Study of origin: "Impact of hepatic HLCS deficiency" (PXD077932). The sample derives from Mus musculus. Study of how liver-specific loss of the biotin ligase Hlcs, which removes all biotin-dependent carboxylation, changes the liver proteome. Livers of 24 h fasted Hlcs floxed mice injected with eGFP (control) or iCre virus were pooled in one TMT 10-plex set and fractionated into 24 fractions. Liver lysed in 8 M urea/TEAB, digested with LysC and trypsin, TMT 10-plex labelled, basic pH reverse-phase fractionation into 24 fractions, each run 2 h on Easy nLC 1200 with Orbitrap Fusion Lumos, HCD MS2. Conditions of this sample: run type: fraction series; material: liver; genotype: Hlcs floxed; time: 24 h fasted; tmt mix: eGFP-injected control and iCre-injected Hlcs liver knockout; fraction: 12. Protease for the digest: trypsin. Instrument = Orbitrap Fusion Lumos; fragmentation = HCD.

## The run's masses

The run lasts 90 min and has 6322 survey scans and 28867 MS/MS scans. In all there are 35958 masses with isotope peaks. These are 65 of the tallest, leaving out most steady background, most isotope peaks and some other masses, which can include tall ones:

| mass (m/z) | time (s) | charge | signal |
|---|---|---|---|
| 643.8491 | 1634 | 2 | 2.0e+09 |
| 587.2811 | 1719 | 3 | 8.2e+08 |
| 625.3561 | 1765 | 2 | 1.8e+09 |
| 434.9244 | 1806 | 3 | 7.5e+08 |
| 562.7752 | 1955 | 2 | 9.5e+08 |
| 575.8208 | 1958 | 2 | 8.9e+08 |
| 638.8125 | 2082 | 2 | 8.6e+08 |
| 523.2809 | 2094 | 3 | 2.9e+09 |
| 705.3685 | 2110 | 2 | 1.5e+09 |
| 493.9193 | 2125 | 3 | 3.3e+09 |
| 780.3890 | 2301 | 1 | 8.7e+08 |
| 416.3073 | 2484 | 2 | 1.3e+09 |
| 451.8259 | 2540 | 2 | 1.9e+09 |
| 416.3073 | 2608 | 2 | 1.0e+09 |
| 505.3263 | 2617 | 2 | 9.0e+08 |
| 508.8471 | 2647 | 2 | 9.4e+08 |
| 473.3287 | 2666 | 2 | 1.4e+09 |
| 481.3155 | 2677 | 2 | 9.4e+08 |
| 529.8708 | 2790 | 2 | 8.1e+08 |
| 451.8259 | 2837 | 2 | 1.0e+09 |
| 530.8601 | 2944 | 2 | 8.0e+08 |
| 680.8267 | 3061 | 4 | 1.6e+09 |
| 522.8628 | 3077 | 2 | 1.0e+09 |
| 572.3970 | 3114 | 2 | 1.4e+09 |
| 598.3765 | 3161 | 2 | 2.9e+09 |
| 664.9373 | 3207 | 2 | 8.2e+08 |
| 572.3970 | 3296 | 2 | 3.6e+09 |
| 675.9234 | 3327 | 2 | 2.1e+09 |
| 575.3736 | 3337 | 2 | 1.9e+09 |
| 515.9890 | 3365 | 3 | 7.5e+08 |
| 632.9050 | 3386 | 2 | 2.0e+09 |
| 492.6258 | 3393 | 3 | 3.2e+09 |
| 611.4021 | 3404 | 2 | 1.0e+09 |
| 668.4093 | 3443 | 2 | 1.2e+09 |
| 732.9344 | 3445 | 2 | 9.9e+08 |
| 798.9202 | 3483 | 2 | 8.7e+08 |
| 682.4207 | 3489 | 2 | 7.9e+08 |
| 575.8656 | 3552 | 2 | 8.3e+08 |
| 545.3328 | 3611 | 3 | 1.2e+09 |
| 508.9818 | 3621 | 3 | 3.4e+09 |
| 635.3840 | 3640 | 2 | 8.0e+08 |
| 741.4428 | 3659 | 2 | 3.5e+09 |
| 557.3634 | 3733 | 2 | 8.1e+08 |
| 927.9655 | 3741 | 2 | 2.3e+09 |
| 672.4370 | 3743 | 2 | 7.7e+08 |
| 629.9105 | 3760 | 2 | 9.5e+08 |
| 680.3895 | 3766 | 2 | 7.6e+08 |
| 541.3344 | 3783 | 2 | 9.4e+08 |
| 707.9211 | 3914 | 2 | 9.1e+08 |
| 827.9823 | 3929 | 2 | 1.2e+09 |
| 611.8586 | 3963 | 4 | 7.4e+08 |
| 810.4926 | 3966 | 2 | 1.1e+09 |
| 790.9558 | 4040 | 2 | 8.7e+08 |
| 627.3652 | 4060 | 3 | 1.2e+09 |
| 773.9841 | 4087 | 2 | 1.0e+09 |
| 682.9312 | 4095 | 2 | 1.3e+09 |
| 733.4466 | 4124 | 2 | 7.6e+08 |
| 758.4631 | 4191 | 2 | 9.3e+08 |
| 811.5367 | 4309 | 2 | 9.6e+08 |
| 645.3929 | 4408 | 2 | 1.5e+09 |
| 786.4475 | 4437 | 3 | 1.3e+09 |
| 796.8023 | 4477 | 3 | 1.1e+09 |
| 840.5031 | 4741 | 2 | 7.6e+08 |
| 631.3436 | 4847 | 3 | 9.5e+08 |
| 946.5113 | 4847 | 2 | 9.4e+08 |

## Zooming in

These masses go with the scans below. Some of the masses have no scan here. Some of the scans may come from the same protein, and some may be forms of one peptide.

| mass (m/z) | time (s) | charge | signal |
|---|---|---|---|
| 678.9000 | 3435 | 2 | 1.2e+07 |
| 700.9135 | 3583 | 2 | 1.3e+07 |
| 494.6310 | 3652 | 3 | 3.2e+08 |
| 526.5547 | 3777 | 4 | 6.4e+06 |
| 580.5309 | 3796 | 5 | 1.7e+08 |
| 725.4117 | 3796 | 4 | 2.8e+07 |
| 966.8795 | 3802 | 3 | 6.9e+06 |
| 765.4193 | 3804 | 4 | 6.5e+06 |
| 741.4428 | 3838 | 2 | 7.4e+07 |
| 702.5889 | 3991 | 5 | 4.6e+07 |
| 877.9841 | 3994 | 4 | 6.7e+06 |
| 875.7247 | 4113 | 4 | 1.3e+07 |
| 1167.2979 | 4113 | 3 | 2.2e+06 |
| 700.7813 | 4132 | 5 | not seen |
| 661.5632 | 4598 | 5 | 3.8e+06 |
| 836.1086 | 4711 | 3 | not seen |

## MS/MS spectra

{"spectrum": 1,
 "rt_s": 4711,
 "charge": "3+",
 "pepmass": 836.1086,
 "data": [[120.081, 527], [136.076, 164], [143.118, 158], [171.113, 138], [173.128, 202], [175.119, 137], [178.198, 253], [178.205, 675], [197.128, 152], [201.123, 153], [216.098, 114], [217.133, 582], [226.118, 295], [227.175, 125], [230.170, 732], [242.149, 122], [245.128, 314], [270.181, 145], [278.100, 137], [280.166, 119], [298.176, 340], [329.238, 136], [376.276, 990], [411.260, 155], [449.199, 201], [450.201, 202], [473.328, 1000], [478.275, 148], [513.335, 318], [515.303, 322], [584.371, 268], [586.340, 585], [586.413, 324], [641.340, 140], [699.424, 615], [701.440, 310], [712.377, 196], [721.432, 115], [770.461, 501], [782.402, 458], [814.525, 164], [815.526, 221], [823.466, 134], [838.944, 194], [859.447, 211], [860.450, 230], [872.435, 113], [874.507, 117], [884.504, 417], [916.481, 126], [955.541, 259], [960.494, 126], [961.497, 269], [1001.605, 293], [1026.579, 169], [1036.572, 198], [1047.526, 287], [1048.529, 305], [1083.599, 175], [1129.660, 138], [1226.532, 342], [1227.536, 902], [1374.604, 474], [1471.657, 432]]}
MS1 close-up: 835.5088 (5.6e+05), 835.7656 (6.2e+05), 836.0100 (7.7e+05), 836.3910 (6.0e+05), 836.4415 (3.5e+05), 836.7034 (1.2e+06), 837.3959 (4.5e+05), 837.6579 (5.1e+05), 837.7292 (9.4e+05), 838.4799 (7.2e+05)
Leading candidate: (+229.16)-VADALANAAGHLDDLPGALSALSD
P(correct): 90%
From: Alpha globin 1 (Hba-a1, Q91VB8)
Identified fragments:
226.118  internal PGA
230.170  whole tag
242.149  internal GAL
329.238  b1+
515.303  b3+
586.340  b4+
699.424  b5+
770.461  b6+
782.402  b14++
838.944  b15++
884.504  b7+
955.541  b8+
1026.579  b9+
1083.599  b10+

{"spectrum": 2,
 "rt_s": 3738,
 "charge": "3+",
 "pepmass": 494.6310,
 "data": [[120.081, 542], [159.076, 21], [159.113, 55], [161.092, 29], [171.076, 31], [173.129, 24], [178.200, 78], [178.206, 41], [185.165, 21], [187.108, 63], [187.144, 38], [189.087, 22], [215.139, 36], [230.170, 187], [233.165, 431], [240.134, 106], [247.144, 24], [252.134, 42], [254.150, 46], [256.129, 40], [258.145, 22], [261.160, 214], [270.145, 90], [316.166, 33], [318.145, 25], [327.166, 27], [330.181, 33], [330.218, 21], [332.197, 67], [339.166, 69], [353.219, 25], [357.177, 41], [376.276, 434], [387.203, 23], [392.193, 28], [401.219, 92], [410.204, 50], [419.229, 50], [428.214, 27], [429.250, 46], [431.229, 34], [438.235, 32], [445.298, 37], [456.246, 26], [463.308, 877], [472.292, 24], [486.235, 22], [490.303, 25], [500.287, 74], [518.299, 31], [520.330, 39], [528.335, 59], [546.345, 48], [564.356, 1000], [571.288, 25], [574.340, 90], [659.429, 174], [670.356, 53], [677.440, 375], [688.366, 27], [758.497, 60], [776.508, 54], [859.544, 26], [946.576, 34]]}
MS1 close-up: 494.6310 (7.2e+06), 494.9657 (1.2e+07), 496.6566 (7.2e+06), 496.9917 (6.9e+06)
Leading candidate: FLASVSTVLTSK(+229.16)
P(correct): 50%
Close rivals: FIASVSTVLTSK(+229.16) (50%)
I/L variants: identical fragment masses.
From: Alpha globin 1 (Hba-a1, Q91VB8)
Identified fragments, taking the likeliest candidate:
120.081  Imm-F
159.076  internal AS
159.113  internal SV-CO
161.092  internal ST-CO
171.076  internal ST-H2O
187.108  internal SV
187.144  internal LT-CO
189.087  internal ST
215.139  internal LT
230.170  whole tag
233.165  a2+
240.134  internal ASV-H2O
258.145  internal ASV
261.160  b2+
330.218  y4-H2O++
332.197  b3+
376.276  y1+
401.219  b4-H2O+
419.229  b4+
445.298  y2-H2O+
463.308  y2+
490.303  a5+
500.287  b5-H2O+
518.299  b5+
546.345  y3-H2O+
564.356  y3+
659.429  y4-H2O+
677.440  y4+
688.366  b7-H2O+
758.497  y5-H2O+
776.508  y5+
859.544  y6-H2O+
946.576  y7-H2O+

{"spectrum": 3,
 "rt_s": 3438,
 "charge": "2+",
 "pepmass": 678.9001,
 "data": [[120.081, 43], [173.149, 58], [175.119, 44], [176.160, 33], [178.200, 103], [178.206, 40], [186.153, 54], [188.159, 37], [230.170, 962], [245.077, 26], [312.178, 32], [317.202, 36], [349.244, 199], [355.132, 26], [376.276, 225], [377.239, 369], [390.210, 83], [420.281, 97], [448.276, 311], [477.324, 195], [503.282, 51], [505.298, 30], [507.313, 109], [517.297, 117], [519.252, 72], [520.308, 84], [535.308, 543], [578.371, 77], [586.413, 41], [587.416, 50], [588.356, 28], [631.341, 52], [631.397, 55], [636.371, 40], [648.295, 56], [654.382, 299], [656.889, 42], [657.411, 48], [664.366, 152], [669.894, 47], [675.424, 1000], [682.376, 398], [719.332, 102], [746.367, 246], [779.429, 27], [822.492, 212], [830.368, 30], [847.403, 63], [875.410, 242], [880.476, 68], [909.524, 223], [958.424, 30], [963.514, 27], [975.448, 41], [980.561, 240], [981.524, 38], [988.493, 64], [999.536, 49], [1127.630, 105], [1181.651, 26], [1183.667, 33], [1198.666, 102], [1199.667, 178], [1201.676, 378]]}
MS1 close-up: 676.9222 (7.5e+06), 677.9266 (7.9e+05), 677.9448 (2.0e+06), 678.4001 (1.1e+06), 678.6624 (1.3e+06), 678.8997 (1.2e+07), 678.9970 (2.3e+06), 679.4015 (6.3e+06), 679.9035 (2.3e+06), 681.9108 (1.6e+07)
Leading candidate: (+229.16)-FASFPTTK(+229.16)
P(correct): 99%
From: Alpha globin 1 (Hba-a1, Q91VB8)
Identified fragments:
120.081  Imm-F
230.170  whole tag
349.244  a1+
376.276  y1+
377.239  b1+
420.281  a2+
448.276  b2+
477.324  y2+
507.313  a3+
517.297  b3-H2O+
535.308  b3+
578.371  y3+
654.382  a4+
657.411  y4-H2O+
664.366  b4-H2O+
669.894  prec-H2O++
675.424  y4+
682.376  b4+
779.429  b5+
822.492  y5+
880.476  b6+
909.524  y6+
963.514  b7-H2O+
980.561  y7+
981.524  b7+

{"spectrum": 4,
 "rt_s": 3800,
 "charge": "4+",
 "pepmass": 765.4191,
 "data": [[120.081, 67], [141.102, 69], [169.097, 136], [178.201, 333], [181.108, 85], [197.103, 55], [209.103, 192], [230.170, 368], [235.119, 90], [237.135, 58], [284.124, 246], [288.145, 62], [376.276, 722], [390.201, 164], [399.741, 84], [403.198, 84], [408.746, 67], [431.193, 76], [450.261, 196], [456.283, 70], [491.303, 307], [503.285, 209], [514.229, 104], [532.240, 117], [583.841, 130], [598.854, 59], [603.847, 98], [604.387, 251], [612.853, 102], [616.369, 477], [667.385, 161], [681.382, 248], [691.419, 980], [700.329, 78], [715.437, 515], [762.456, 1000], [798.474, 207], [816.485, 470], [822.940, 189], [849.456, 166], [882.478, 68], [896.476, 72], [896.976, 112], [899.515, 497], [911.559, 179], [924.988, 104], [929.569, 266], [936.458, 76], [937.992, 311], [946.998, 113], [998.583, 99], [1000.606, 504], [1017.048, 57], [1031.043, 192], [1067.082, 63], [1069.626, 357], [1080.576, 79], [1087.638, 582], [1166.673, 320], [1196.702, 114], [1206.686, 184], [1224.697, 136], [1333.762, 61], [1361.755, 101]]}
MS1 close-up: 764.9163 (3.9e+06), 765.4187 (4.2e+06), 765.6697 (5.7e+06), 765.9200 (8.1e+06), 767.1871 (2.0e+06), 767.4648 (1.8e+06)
Leading candidate: (+229.16)-C(+57.02)LLVTLASHHPADFTPAVHASLDK(+229.16)
P(correct): 99%
From: Alpha globin 1 (Hba-a1, Q91VB8)
Identified fragments:
120.081  Imm-F
141.102  internal PA-CO
169.097  internal PA
181.108  internal HA-CO
209.103  internal HA
230.170  whole tag
235.119  internal HP
237.135  internal VH
284.124  internal PAD
376.276  y1+
390.201  b1+
431.193  internal PADF
450.261  y6++
491.303  y2+
503.285  b2+
532.240  internal PADFT
583.841  y9++
603.847  b9-H2O++
604.387  y3+
612.853  b9++
616.369  b3+
681.382  b10++
691.419  y4+
715.437  b4+
762.456  y5+
798.474  b5-H2O+
816.485  b5+
822.940  b13++
849.456  y14++
896.476  b14++
896.976  b14++ M+1
899.515  y6+
911.559  b6-H2O+
929.569  b6+
937.992  b15-H2O++
946.998  b15++
998.583  y7+
1000.606  b7+
1031.043  b17++
1069.626  y8+
1080.576  b18++
1087.638  b8+
1166.673  y9+
1196.702  a9+
1206.686  b9-H2O+
1224.697  b9+
1333.762  a10+
1361.755  b10+

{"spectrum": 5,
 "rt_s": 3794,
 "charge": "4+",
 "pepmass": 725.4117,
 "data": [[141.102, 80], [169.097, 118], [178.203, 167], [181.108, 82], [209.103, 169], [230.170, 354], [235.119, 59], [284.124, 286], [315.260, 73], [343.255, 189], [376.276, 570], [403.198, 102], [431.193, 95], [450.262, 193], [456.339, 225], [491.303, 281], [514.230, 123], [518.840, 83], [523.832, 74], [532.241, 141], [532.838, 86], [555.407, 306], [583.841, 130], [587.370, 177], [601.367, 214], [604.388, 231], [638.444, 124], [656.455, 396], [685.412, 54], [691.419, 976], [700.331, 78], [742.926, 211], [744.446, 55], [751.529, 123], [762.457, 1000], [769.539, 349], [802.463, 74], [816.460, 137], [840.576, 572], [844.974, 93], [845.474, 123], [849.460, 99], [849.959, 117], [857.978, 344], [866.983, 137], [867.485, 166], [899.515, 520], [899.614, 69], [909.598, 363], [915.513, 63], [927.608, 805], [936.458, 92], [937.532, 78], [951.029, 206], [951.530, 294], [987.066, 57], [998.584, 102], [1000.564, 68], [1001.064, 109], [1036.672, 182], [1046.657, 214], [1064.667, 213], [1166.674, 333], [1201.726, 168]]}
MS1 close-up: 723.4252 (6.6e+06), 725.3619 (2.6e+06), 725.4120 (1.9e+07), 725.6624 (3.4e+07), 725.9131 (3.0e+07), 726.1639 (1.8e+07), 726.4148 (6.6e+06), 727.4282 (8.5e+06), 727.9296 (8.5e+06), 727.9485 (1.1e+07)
Relative to scan 4, the neutral mass is about 160.03 Da lighter. Shared peaks include scan 4's y4+, y5+, y6+, y6++, y7+, y9+, y9++ and y14++. Shifted by that mass: scan 4's b2+ to 343.255 (b1+ here), b3+ to 456.339 (b2+ here), b4+ to 555.407 (b3+ here), b5+ to 656.455 (b4+ here), b6+ to 769.539 (b5+ here).
Leading candidate: (+229.16)-LLVTLASHHPADFTPAVHASLDK(+229.16)
P(correct): 99%
From: Alpha globin 1 (Hba-a1, Q91VB8)
Identified fragments:
141.102  internal PA-CO
169.097  internal PA
181.108  internal HA-CO
209.103  internal HA
230.170  whole tag
235.119  internal HP
284.124  internal PAD
315.260  a1+
343.255  b1+
376.276  y1+
431.193  internal PADF
450.262  y6++
456.339  b2+
491.303  y2+
523.832  b8-H2O++
532.241  internal PADFT
532.838  b8++
555.407  b3+
583.841  y9++
601.367  b9++
604.388  y3+
638.444  b4-H2O+
656.455  b4+
685.412  b11++
691.419  y4+
742.926  b12++
744.446  y5-H2O+
751.529  b5-H2O+
762.457  y5+
769.539  b5+
816.460  b13++
840.576  b6+
849.460  y14++
849.959  y14++ M+1
857.978  b14-H2O++
866.983  b14++
867.485  b14++ M+1
899.515  y6+
899.614  a7+
909.598  b7-H2O+
915.513  b15++
927.608  b7+
951.029  b16++
951.530  b16++ M+1
998.584  y7+
1000.564  b17++
1001.064  b17++ M+1
1036.672  a8+
1046.657  b8-H2O+
1064.667  b8+
1166.674  y9+
1201.726  b9+

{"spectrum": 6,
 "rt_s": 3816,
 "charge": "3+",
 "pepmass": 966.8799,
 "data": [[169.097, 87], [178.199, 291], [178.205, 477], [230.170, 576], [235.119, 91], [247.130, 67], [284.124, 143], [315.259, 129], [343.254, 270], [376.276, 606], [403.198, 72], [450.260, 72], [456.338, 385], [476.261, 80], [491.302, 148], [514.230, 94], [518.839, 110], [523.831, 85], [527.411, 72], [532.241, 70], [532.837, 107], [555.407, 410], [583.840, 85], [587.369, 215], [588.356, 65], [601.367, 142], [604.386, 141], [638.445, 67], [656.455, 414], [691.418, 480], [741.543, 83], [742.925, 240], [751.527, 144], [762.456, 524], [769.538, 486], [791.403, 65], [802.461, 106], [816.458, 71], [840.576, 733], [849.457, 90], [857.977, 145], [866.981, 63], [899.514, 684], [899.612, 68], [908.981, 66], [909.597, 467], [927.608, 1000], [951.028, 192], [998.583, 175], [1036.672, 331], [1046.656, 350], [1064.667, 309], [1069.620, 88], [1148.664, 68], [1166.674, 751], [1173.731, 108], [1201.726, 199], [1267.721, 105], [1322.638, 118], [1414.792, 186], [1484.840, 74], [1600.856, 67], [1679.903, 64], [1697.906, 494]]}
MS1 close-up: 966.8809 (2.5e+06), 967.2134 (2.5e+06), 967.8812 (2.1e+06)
The same neutral mass as scan 5, at another charge and at about the same time. Recurring here: that scan's y4+, y5+, y6+, y6++, y7+, y9+, y9++ and y14++.
Leading candidate: (+229.16)-LLVTLASHHPADFTPAVHASLDK(+229.16)
P(correct): 99%
From: Alpha globin 1 (Hba-a1, Q91VB8)
Identified fragments:
169.097  internal PA
230.170  whole tag
235.119  internal HP
284.124  internal PAD
315.259  a1+
343.254  b1+
376.276  y1+
450.260  y6++
456.338  b2+
476.261  internal PAVHA
491.302  y2+
523.831  b8-H2O++
527.411  a3+
532.241  internal PADFT
532.837  b8++
555.407  b3+
583.840  y9++
601.367  b9++
604.386  y3+
638.445  b4-H2O+
656.455  b4+
691.418  y4+
741.543  a5+
742.925  b12++
751.527  b5-H2O+
762.456  y5+
769.538  b5+
816.458  b13++
840.576  b6+
849.457  y14++
857.977  b14-H2O++
866.981  b14++
899.514  y6+
899.612  a7+
908.981  y15-H2O++
909.597  b7-H2O+
927.608  b7+
951.028  b16++
998.583  y7+
1036.672  a8+
1046.656  b8-H2O+
1064.667  b8+
1069.620  y8+
1148.664  y9-H2O+
1166.674  y9+
1173.731  a9+
1201.726  b9+
1267.721  y10+
1414.792  y11+
1484.840  b12+
1600.856  y13+
1679.903  y14-H2O+
1697.906  y14+

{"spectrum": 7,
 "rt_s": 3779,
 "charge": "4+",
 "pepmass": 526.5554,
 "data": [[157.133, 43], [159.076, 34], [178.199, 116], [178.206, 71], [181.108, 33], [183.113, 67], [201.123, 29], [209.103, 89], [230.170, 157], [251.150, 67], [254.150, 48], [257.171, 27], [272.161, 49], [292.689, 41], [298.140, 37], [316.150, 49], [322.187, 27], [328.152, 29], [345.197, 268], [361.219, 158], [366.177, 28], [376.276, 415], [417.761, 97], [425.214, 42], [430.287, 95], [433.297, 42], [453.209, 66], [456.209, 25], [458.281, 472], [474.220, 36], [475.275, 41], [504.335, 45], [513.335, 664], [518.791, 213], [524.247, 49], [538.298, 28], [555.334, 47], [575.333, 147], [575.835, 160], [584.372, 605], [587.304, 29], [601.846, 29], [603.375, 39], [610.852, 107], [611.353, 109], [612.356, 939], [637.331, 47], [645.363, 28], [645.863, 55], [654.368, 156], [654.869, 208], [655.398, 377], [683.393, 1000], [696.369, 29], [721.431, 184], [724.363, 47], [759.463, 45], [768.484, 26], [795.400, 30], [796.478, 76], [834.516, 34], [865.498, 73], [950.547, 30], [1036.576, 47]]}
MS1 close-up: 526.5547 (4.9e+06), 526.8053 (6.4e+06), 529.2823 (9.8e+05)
Leading candidate: (+229.16)-DLPGALSALSDLHAHK(+229.16)
P(correct): 99%
From: Alpha globin 1 (Hba-a1, Q91VB8)
Identified fragments:
159.076  internal SA
181.108  internal HA-CO
183.113  internal LS-H2O
201.123  internal LS
209.103  internal HA
230.170  whole tag
251.150  internal LH
254.150  internal ALS-H2O
257.171  y2++
272.161  internal ALS
292.689  y3++
298.140  internal LSD-H2O
316.150  internal LSD
322.187  internal LHA
345.197  b1+
361.219  y4++
366.177  internal DLH
376.276  y1+
417.761  y5++
430.287  a2+
453.209  internal SDLH
458.281  b2+
475.275  y6++
513.335  y2+
518.791  y7++
555.334  b3+
575.333  y8++
575.835  y8++ M+1
584.372  y3+
601.846  y9-H2O++
610.852  y9++
611.353  y9++ M+1
612.356  b4+
645.363  y10-H2O++
654.368  y10++
654.869  y10++ M+1
655.398  a5+
683.393  b5+
721.431  y4+
768.484  a6+
796.478  b6+
834.516  y5+
865.498  b7-H2O+
1036.576  y7+

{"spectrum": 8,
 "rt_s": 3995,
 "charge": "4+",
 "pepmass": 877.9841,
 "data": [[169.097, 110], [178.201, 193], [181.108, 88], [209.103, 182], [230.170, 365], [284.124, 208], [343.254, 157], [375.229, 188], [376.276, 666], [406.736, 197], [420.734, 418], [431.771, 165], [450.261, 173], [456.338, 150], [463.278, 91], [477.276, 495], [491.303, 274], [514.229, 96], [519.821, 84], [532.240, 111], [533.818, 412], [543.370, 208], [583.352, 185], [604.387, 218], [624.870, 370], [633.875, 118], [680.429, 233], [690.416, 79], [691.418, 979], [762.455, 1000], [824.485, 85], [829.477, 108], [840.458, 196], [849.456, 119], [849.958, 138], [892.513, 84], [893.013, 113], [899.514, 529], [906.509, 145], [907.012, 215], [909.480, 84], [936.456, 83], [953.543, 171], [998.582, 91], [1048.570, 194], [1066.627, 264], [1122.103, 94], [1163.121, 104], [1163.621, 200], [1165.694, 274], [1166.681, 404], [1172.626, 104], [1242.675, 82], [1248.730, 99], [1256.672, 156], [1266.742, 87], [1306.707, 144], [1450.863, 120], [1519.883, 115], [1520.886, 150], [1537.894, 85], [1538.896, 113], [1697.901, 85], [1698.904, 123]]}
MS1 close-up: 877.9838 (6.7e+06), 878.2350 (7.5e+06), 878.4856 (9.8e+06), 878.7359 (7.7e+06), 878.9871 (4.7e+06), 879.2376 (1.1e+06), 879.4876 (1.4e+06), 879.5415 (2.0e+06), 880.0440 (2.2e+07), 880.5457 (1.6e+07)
Compared with scan 4, this peptide measures about 450.26 Da heavier. Shared peaks include scan 4's y3+, y4+, y5+, y6+, y6++, y7+, y9+ and y14++. Moved by the same mass: that scan's b1+ to 840.458 (b5+ here), b2+ to 953.543 (b6+ here), b3+ to 1066.627 (b7+ here), b4+ to 1165.694 (b8+ here), b5+ to 1266.742 (b9+ here).
Leading candidate: (+229.16)-LLSHC(+57.02)LLVTLASHHPADFTPAVHASLDK(+229.16)
P(correct): 99%
From: Alpha globin 1 (Hba-a1, Q91VB8)
Identified fragments:
169.097  internal PA
181.108  internal HA-CO
209.103  internal HA
230.170  whole tag
284.124  internal PAD
343.254  b1+
376.276  y1+
420.734  b5++
450.261  y6++
456.338  b2+
477.276  b6++
491.303  y2+
532.240  internal PADFT
533.818  b7++
543.370  b3+
583.352  b8++
604.387  y3+
624.870  b9-H2O++
633.875  b9++
680.429  b4+
690.416  b10++
691.418  y4+
762.455  y5+
840.458  b5+
849.456  y14++
849.958  y14++ M+1
899.514  y6+
906.509  b14++
907.012  b14++ M+1
909.480  y15-NH3++
953.543  b6+
998.582  y7+
1066.627  b7+
1163.121  b19-H2O++
1163.621  b19-H2O++ M+1
1165.694  b8+
1166.681  y9+
1172.626  y20++
1248.730  b9-H2O+
1266.742  b9+
1450.863  b11+
1519.883  b12-H2O+
1520.886  b12-H2O+ M+1
1537.894  b12+
1538.896  b12+ M+1
1697.901  y14+
1698.904  y14+ M+1

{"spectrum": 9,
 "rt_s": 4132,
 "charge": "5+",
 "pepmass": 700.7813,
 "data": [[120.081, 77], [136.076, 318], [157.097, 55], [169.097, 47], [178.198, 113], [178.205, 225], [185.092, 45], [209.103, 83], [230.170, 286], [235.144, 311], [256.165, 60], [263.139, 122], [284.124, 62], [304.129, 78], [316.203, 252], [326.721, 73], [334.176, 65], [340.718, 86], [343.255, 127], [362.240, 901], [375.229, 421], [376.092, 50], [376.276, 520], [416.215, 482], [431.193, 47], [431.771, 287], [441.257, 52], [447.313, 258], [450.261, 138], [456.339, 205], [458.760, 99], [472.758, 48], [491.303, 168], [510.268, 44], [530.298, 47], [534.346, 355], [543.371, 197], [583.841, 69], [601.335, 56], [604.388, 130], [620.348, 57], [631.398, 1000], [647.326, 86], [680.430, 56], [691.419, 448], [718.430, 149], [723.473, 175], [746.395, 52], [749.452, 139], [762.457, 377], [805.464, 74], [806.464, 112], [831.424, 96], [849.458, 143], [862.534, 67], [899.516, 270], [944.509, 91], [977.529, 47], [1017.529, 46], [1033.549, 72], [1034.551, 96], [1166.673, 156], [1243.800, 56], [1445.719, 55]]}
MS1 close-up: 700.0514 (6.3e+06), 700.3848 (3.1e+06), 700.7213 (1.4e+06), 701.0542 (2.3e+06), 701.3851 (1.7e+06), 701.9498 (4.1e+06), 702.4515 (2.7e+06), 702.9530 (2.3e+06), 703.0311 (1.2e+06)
Against scan 8, this peptide measures about 9.04 Da lighter. Shared peaks include scan 8's y2+, y3+, y4+, y5+, y6+, y6++, y9+ and y14++. Shifted by that mass, divided by the ion's charge: that scan's b5+ to 831.424, b5++ to 416.215, b6+ to 944.509, b6++ to 472.758.
Leading candidate: (+229.16)-LLSHC(+47.98)LLVTLASHHPADFTPAVHASLDK(+229.16)
P(correct): 90%
From: Alpha globin 1 (Hba-a1, Q91VB8)
Identified fragments:
120.081  Imm-F
230.170  whole tag
284.124  internal PAD
340.718  b4++
343.255  b1+
376.092  internal SHC(+47.98)
376.276  y1+
416.215  b5++
431.193  internal PADF
441.257  y6-H2O++
450.261  y6++
456.339  b2+
472.758  b6++
491.303  y2+
543.371  b3+
583.841  y9++
604.388  y3+
620.348  b9-H2O++
680.430  b4+
691.419  y4+
762.457  y5+
831.424  b5+
849.458  y14++
899.516  y6+
944.509  b6+
1034.551  b17-H2O++
1166.673  y9+

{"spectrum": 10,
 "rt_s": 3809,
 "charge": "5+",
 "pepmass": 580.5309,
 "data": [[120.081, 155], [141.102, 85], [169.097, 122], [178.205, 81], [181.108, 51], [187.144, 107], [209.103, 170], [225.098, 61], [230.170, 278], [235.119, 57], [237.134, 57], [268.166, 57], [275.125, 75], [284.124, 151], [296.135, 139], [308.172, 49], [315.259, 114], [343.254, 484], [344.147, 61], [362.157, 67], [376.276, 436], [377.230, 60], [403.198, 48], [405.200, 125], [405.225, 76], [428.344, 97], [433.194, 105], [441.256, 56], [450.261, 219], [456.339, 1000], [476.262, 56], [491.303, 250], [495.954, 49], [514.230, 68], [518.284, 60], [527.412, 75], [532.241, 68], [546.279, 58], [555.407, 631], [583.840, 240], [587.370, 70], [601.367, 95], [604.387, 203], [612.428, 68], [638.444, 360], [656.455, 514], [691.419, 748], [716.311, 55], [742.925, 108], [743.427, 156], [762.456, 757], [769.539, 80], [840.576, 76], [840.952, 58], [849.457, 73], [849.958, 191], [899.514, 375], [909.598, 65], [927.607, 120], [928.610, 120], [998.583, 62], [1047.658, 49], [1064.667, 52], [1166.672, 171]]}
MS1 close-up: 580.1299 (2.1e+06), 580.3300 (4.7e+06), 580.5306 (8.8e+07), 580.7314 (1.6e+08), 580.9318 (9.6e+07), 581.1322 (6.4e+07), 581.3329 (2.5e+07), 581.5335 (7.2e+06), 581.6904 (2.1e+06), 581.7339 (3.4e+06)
Same neutral mass as scan 6, in a different charge state and at about the same time. The peaks in common include scan 6's y4+, y5+, y6+, y6++, y7+, y9+, y9++ and y14++.
Leading candidate: (+229.16)-LLVTLASHHPADFTPAVHASLDK(+229.16)
P(correct): 99%
From: Alpha globin 1 (Hba-a1, Q91VB8)
Identified fragments:
120.081  Imm-F
141.102  internal PA-CO
169.097  internal PA
181.108  internal HA-CO
209.103  internal HA
225.098  internal SH
230.170  whole tag
235.119  internal HP
237.134  internal VH
268.166  internal PAV
275.125  internal HH
284.124  internal PAD
296.135  internal ASH
308.172  internal AVH
315.259  a1+
343.254  b1+
344.147  internal SHH-H2O
362.157  internal SHH
376.276  y1+
405.225  internal PAVH
428.344  a2+
433.194  internal ASHH
441.256  y6-H2O++
450.261  y6++
456.339  b2+
476.262  internal PAVHA
491.303  y2+
527.412  a3+
532.241  internal PADFT
555.407  b3+
583.840  y9++
601.367  b9++
604.387  y3+
638.444  b4-H2O+
656.455  b4+
691.419  y4+
742.925  b12++
743.427  b12++ M+1
762.456  y5+
769.539  b5+
840.576  b6+
849.457  y14++
899.514  y6+
909.598  b7-H2O+
927.607  b7+
928.610  b7+ M+1
998.583  y7+
1064.667  b8+
1166.672  y9+

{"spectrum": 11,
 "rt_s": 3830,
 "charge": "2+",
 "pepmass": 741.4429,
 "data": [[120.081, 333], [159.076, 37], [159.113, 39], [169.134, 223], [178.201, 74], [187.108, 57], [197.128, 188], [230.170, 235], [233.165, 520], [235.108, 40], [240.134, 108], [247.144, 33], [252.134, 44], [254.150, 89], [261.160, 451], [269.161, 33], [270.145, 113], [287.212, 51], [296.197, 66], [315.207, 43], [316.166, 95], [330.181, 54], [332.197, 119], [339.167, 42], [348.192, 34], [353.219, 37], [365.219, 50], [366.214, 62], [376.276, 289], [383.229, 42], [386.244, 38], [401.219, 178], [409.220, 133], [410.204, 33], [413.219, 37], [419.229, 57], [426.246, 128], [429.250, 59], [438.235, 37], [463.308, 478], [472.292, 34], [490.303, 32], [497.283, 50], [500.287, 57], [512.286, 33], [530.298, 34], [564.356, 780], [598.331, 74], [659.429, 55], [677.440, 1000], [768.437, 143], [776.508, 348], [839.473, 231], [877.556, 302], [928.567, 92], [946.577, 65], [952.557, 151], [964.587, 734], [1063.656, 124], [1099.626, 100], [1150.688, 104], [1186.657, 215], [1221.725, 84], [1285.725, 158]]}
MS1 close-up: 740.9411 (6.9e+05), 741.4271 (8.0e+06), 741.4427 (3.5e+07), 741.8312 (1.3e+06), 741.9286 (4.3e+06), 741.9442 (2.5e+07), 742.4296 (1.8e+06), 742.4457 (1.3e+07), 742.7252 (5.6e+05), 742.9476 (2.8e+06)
Leading candidate: FLASVSTVLTSK(+229.16)
P(correct): 50%
Close rivals: FIASVSTVLTSK(+229.16) (50%)
I/L variants: identical fragment masses.
From: Alpha globin 1 (Hba-a1, Q91VB8)
Identified fragments, taking the likeliest candidate:
120.081  Imm-F
159.076  internal AS
159.113  internal SV-CO
187.108  internal SV
230.170  whole tag
233.165  a2+
261.160  b2+
332.197  b3+
376.276  y1+
401.219  b4-H2O+
419.229  b4+
463.308  y2+
500.287  b5-H2O+
564.356  y3+
659.429  y4-H2O+
677.440  y4+
776.508  y5+
877.556  y6+
946.577  y7-H2O+
964.587  y7+
1063.656  y8+
1150.688  y9+
1221.725  y10+

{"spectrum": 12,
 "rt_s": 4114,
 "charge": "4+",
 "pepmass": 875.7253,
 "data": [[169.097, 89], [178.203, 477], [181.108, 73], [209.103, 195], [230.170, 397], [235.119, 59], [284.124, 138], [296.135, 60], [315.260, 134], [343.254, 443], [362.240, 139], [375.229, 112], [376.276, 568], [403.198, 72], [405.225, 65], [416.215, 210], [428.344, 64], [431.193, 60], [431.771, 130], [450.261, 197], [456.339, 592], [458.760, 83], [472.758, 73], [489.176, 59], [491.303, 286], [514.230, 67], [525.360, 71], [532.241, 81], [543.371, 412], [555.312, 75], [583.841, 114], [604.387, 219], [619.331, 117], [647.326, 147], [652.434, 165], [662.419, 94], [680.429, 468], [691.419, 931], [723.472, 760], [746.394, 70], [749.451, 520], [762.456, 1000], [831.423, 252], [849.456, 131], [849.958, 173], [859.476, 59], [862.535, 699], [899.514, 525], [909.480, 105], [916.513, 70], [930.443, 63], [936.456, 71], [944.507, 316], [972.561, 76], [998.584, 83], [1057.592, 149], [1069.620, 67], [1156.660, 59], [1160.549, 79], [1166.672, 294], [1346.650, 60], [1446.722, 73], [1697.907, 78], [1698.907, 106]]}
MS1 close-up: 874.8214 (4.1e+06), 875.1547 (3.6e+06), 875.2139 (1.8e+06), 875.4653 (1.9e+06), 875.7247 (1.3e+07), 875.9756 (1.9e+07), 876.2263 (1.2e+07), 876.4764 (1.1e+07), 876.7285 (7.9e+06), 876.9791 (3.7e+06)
Same neutral mass as scan 9, at another charge and at about the same time. Shared peaks include that scan's y3+, y4+, y5+, y6+, y6++, y9+, y9++ and y14++.
Leading candidate: (+229.16)-LLSHC(+47.98)LLVTLASHHPADFTPAVHASLDK(+229.16)
P(correct): 90%
From: Alpha globin 1 (Hba-a1, Q91VB8)
Identified fragments:
169.097  internal PA
181.108  internal HA-CO
209.103  internal HA
230.170  whole tag
235.119  internal HP
284.124  internal PAD
296.135  internal ASH
315.260  a1+
343.254  b1+
376.276  y1+
405.225  internal PAVH
416.215  b5++
428.344  a2+
431.193  internal PADF
450.261  y6++
456.339  b2+
472.758  b6++
489.176  internal LSHC(+47.98)
491.303  y2+
525.360  b3-H2O+
532.241  internal PADFT
543.371  b3+
583.841  y9++
604.387  y3+
652.434  a4+
662.419  b4-H2O+
680.429  b4+
691.419  y4+
762.456  y5+
831.423  b5+
849.456  y14++
849.958  y14++ M+1
899.514  y6+
909.480  y15-NH3++
916.513  a6+
944.507  b6+
998.584  y7+
1057.592  b7+
1069.620  y8+
1156.660  b8+
1166.672  y9+
1697.907  y14+
1698.907  y14+ M+1

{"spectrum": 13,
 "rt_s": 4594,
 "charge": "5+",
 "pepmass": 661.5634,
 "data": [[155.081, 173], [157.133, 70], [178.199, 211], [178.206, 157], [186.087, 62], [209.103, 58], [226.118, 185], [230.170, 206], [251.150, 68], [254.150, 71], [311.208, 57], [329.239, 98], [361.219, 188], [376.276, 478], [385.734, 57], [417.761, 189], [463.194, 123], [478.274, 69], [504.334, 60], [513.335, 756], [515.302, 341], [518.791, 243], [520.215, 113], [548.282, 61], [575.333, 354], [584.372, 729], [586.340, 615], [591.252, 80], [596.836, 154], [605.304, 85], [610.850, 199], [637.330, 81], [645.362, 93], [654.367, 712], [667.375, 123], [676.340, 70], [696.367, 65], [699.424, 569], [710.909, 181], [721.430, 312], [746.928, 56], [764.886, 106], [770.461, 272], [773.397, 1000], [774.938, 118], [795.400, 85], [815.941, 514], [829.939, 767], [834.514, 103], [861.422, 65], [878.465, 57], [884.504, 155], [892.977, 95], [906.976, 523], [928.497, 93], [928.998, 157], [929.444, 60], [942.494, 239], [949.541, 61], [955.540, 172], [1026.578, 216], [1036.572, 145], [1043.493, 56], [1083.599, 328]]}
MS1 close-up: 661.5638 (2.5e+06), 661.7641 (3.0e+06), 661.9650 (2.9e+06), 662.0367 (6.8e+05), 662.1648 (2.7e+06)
Leading candidate: (+229.16)-VADALANAAGHLDD(-18.01)LPGALSALSDLHAHK(+229.16)
P(correct): 45%
Close rivals: (+229.16)-VADALANAAGHLD(-18.01)DLPGALSALSDLHAHK(+229.16) (45%)
These differ only in where the modification sits.
From: Alpha globin 1 (Hba-a1, Q91VB8)
Identified fragments, taking the likeliest candidate:
155.081  internal PG
186.087  internal AN
209.103  internal HA
226.118  internal PGA
230.170  whole tag
251.150  internal HL
329.239  b1+
361.219  y4++
376.276  y1+
417.761  y5++
463.194  internal HLDD(-18.01)
513.335  y2+
515.302  b3+
518.791  y7++
575.333  y8++
584.372  y3+
586.340  b4+
610.850  y9++
645.362  y10-H2O++
654.367  y10++
667.375  b12++
699.424  b5+
710.909  y11++
721.430  y4+
764.886  b14-NH3++
770.461  b6+
773.397  b14++
774.938  y13++
829.939  b15++
834.514  y5+
878.465  b16++
884.504  b7+
906.976  b17++
942.494  b18++
949.541  y6+
955.540  b8+
1026.578  b9+
1036.572  y7+
1083.599  b10+

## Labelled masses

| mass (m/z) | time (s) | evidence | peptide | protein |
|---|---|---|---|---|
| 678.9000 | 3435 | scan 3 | (+229.16)-FASFPTTK(+229.16) | Hba-a1 |
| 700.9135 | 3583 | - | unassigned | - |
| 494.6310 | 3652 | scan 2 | FLASVSTVLTSK(+229.16) (I or L uncertain) | Hba-a1 |
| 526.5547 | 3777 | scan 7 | (+229.16)-DLPGALSALSDLHAHK(+229.16) | Hba-a1 |
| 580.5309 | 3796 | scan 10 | (+229.16)-LLVTLASHHPADFTPAVHASLDK(+229.16) | Hba-a1 |
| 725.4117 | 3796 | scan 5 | (+229.16)-LLVTLASHHPADFTPAVHASLDK(+229.16) | Hba-a1 |
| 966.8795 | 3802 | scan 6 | (+229.16)-LLVTLASHHPADFTPAVHASLDK(+229.16) | Hba-a1 |
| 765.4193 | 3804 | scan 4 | (+229.16)-C(+57.02)LLVTLASHHPADFTPAVHASLDK(+229.16) | Hba-a1 |
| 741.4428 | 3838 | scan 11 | FLASVSTVLTSK(+229.16) (I or L uncertain) | Hba-a1 |
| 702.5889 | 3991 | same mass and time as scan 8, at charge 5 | (+229.16)-LLSHC(+57.02)LLVTLASHHPADFTPAVHASLDK(+229.16) | Hba-a1 |
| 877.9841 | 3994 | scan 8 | (+229.16)-LLSHC(+57.02)LLVTLASHHPADFTPAVHASLDK(+229.16) | Hba-a1 |
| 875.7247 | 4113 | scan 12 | (+229.16)-LLSHC(+47.98)LLVTLASHHPADFTPAVHASLDK(+229.16) | Hba-a1 |
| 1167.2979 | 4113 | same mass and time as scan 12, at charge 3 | (+229.16)-LLSHC(+47.98)LLVTLASHHPADFTPAVHASLDK(+229.16) | Hba-a1 |
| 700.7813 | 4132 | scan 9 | (+229.16)-LLSHC(+47.98)LLVTLASHHPADFTPAVHASLDK(+229.16) | Hba-a1 |
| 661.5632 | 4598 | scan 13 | (+229.16)-VADALANAAGHLDD(-18.01)LPGALSALSDLHAHK(+229.16) (site uncertain) | Hba-a1 |
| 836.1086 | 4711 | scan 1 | (+229.16)-VADALANAAGHLDDLPGALSALSD | Hba-a1 |

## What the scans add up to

- Scans 1, 2, 3, 4, 5, 6, 7, 8, 9, 10, 11, 12 and 13: 8 peptides of Alpha globin 1 (Hba-a1, Q91VB8). These scans cover residues 34-41, 63-91 and 101-140 of its 142 residues.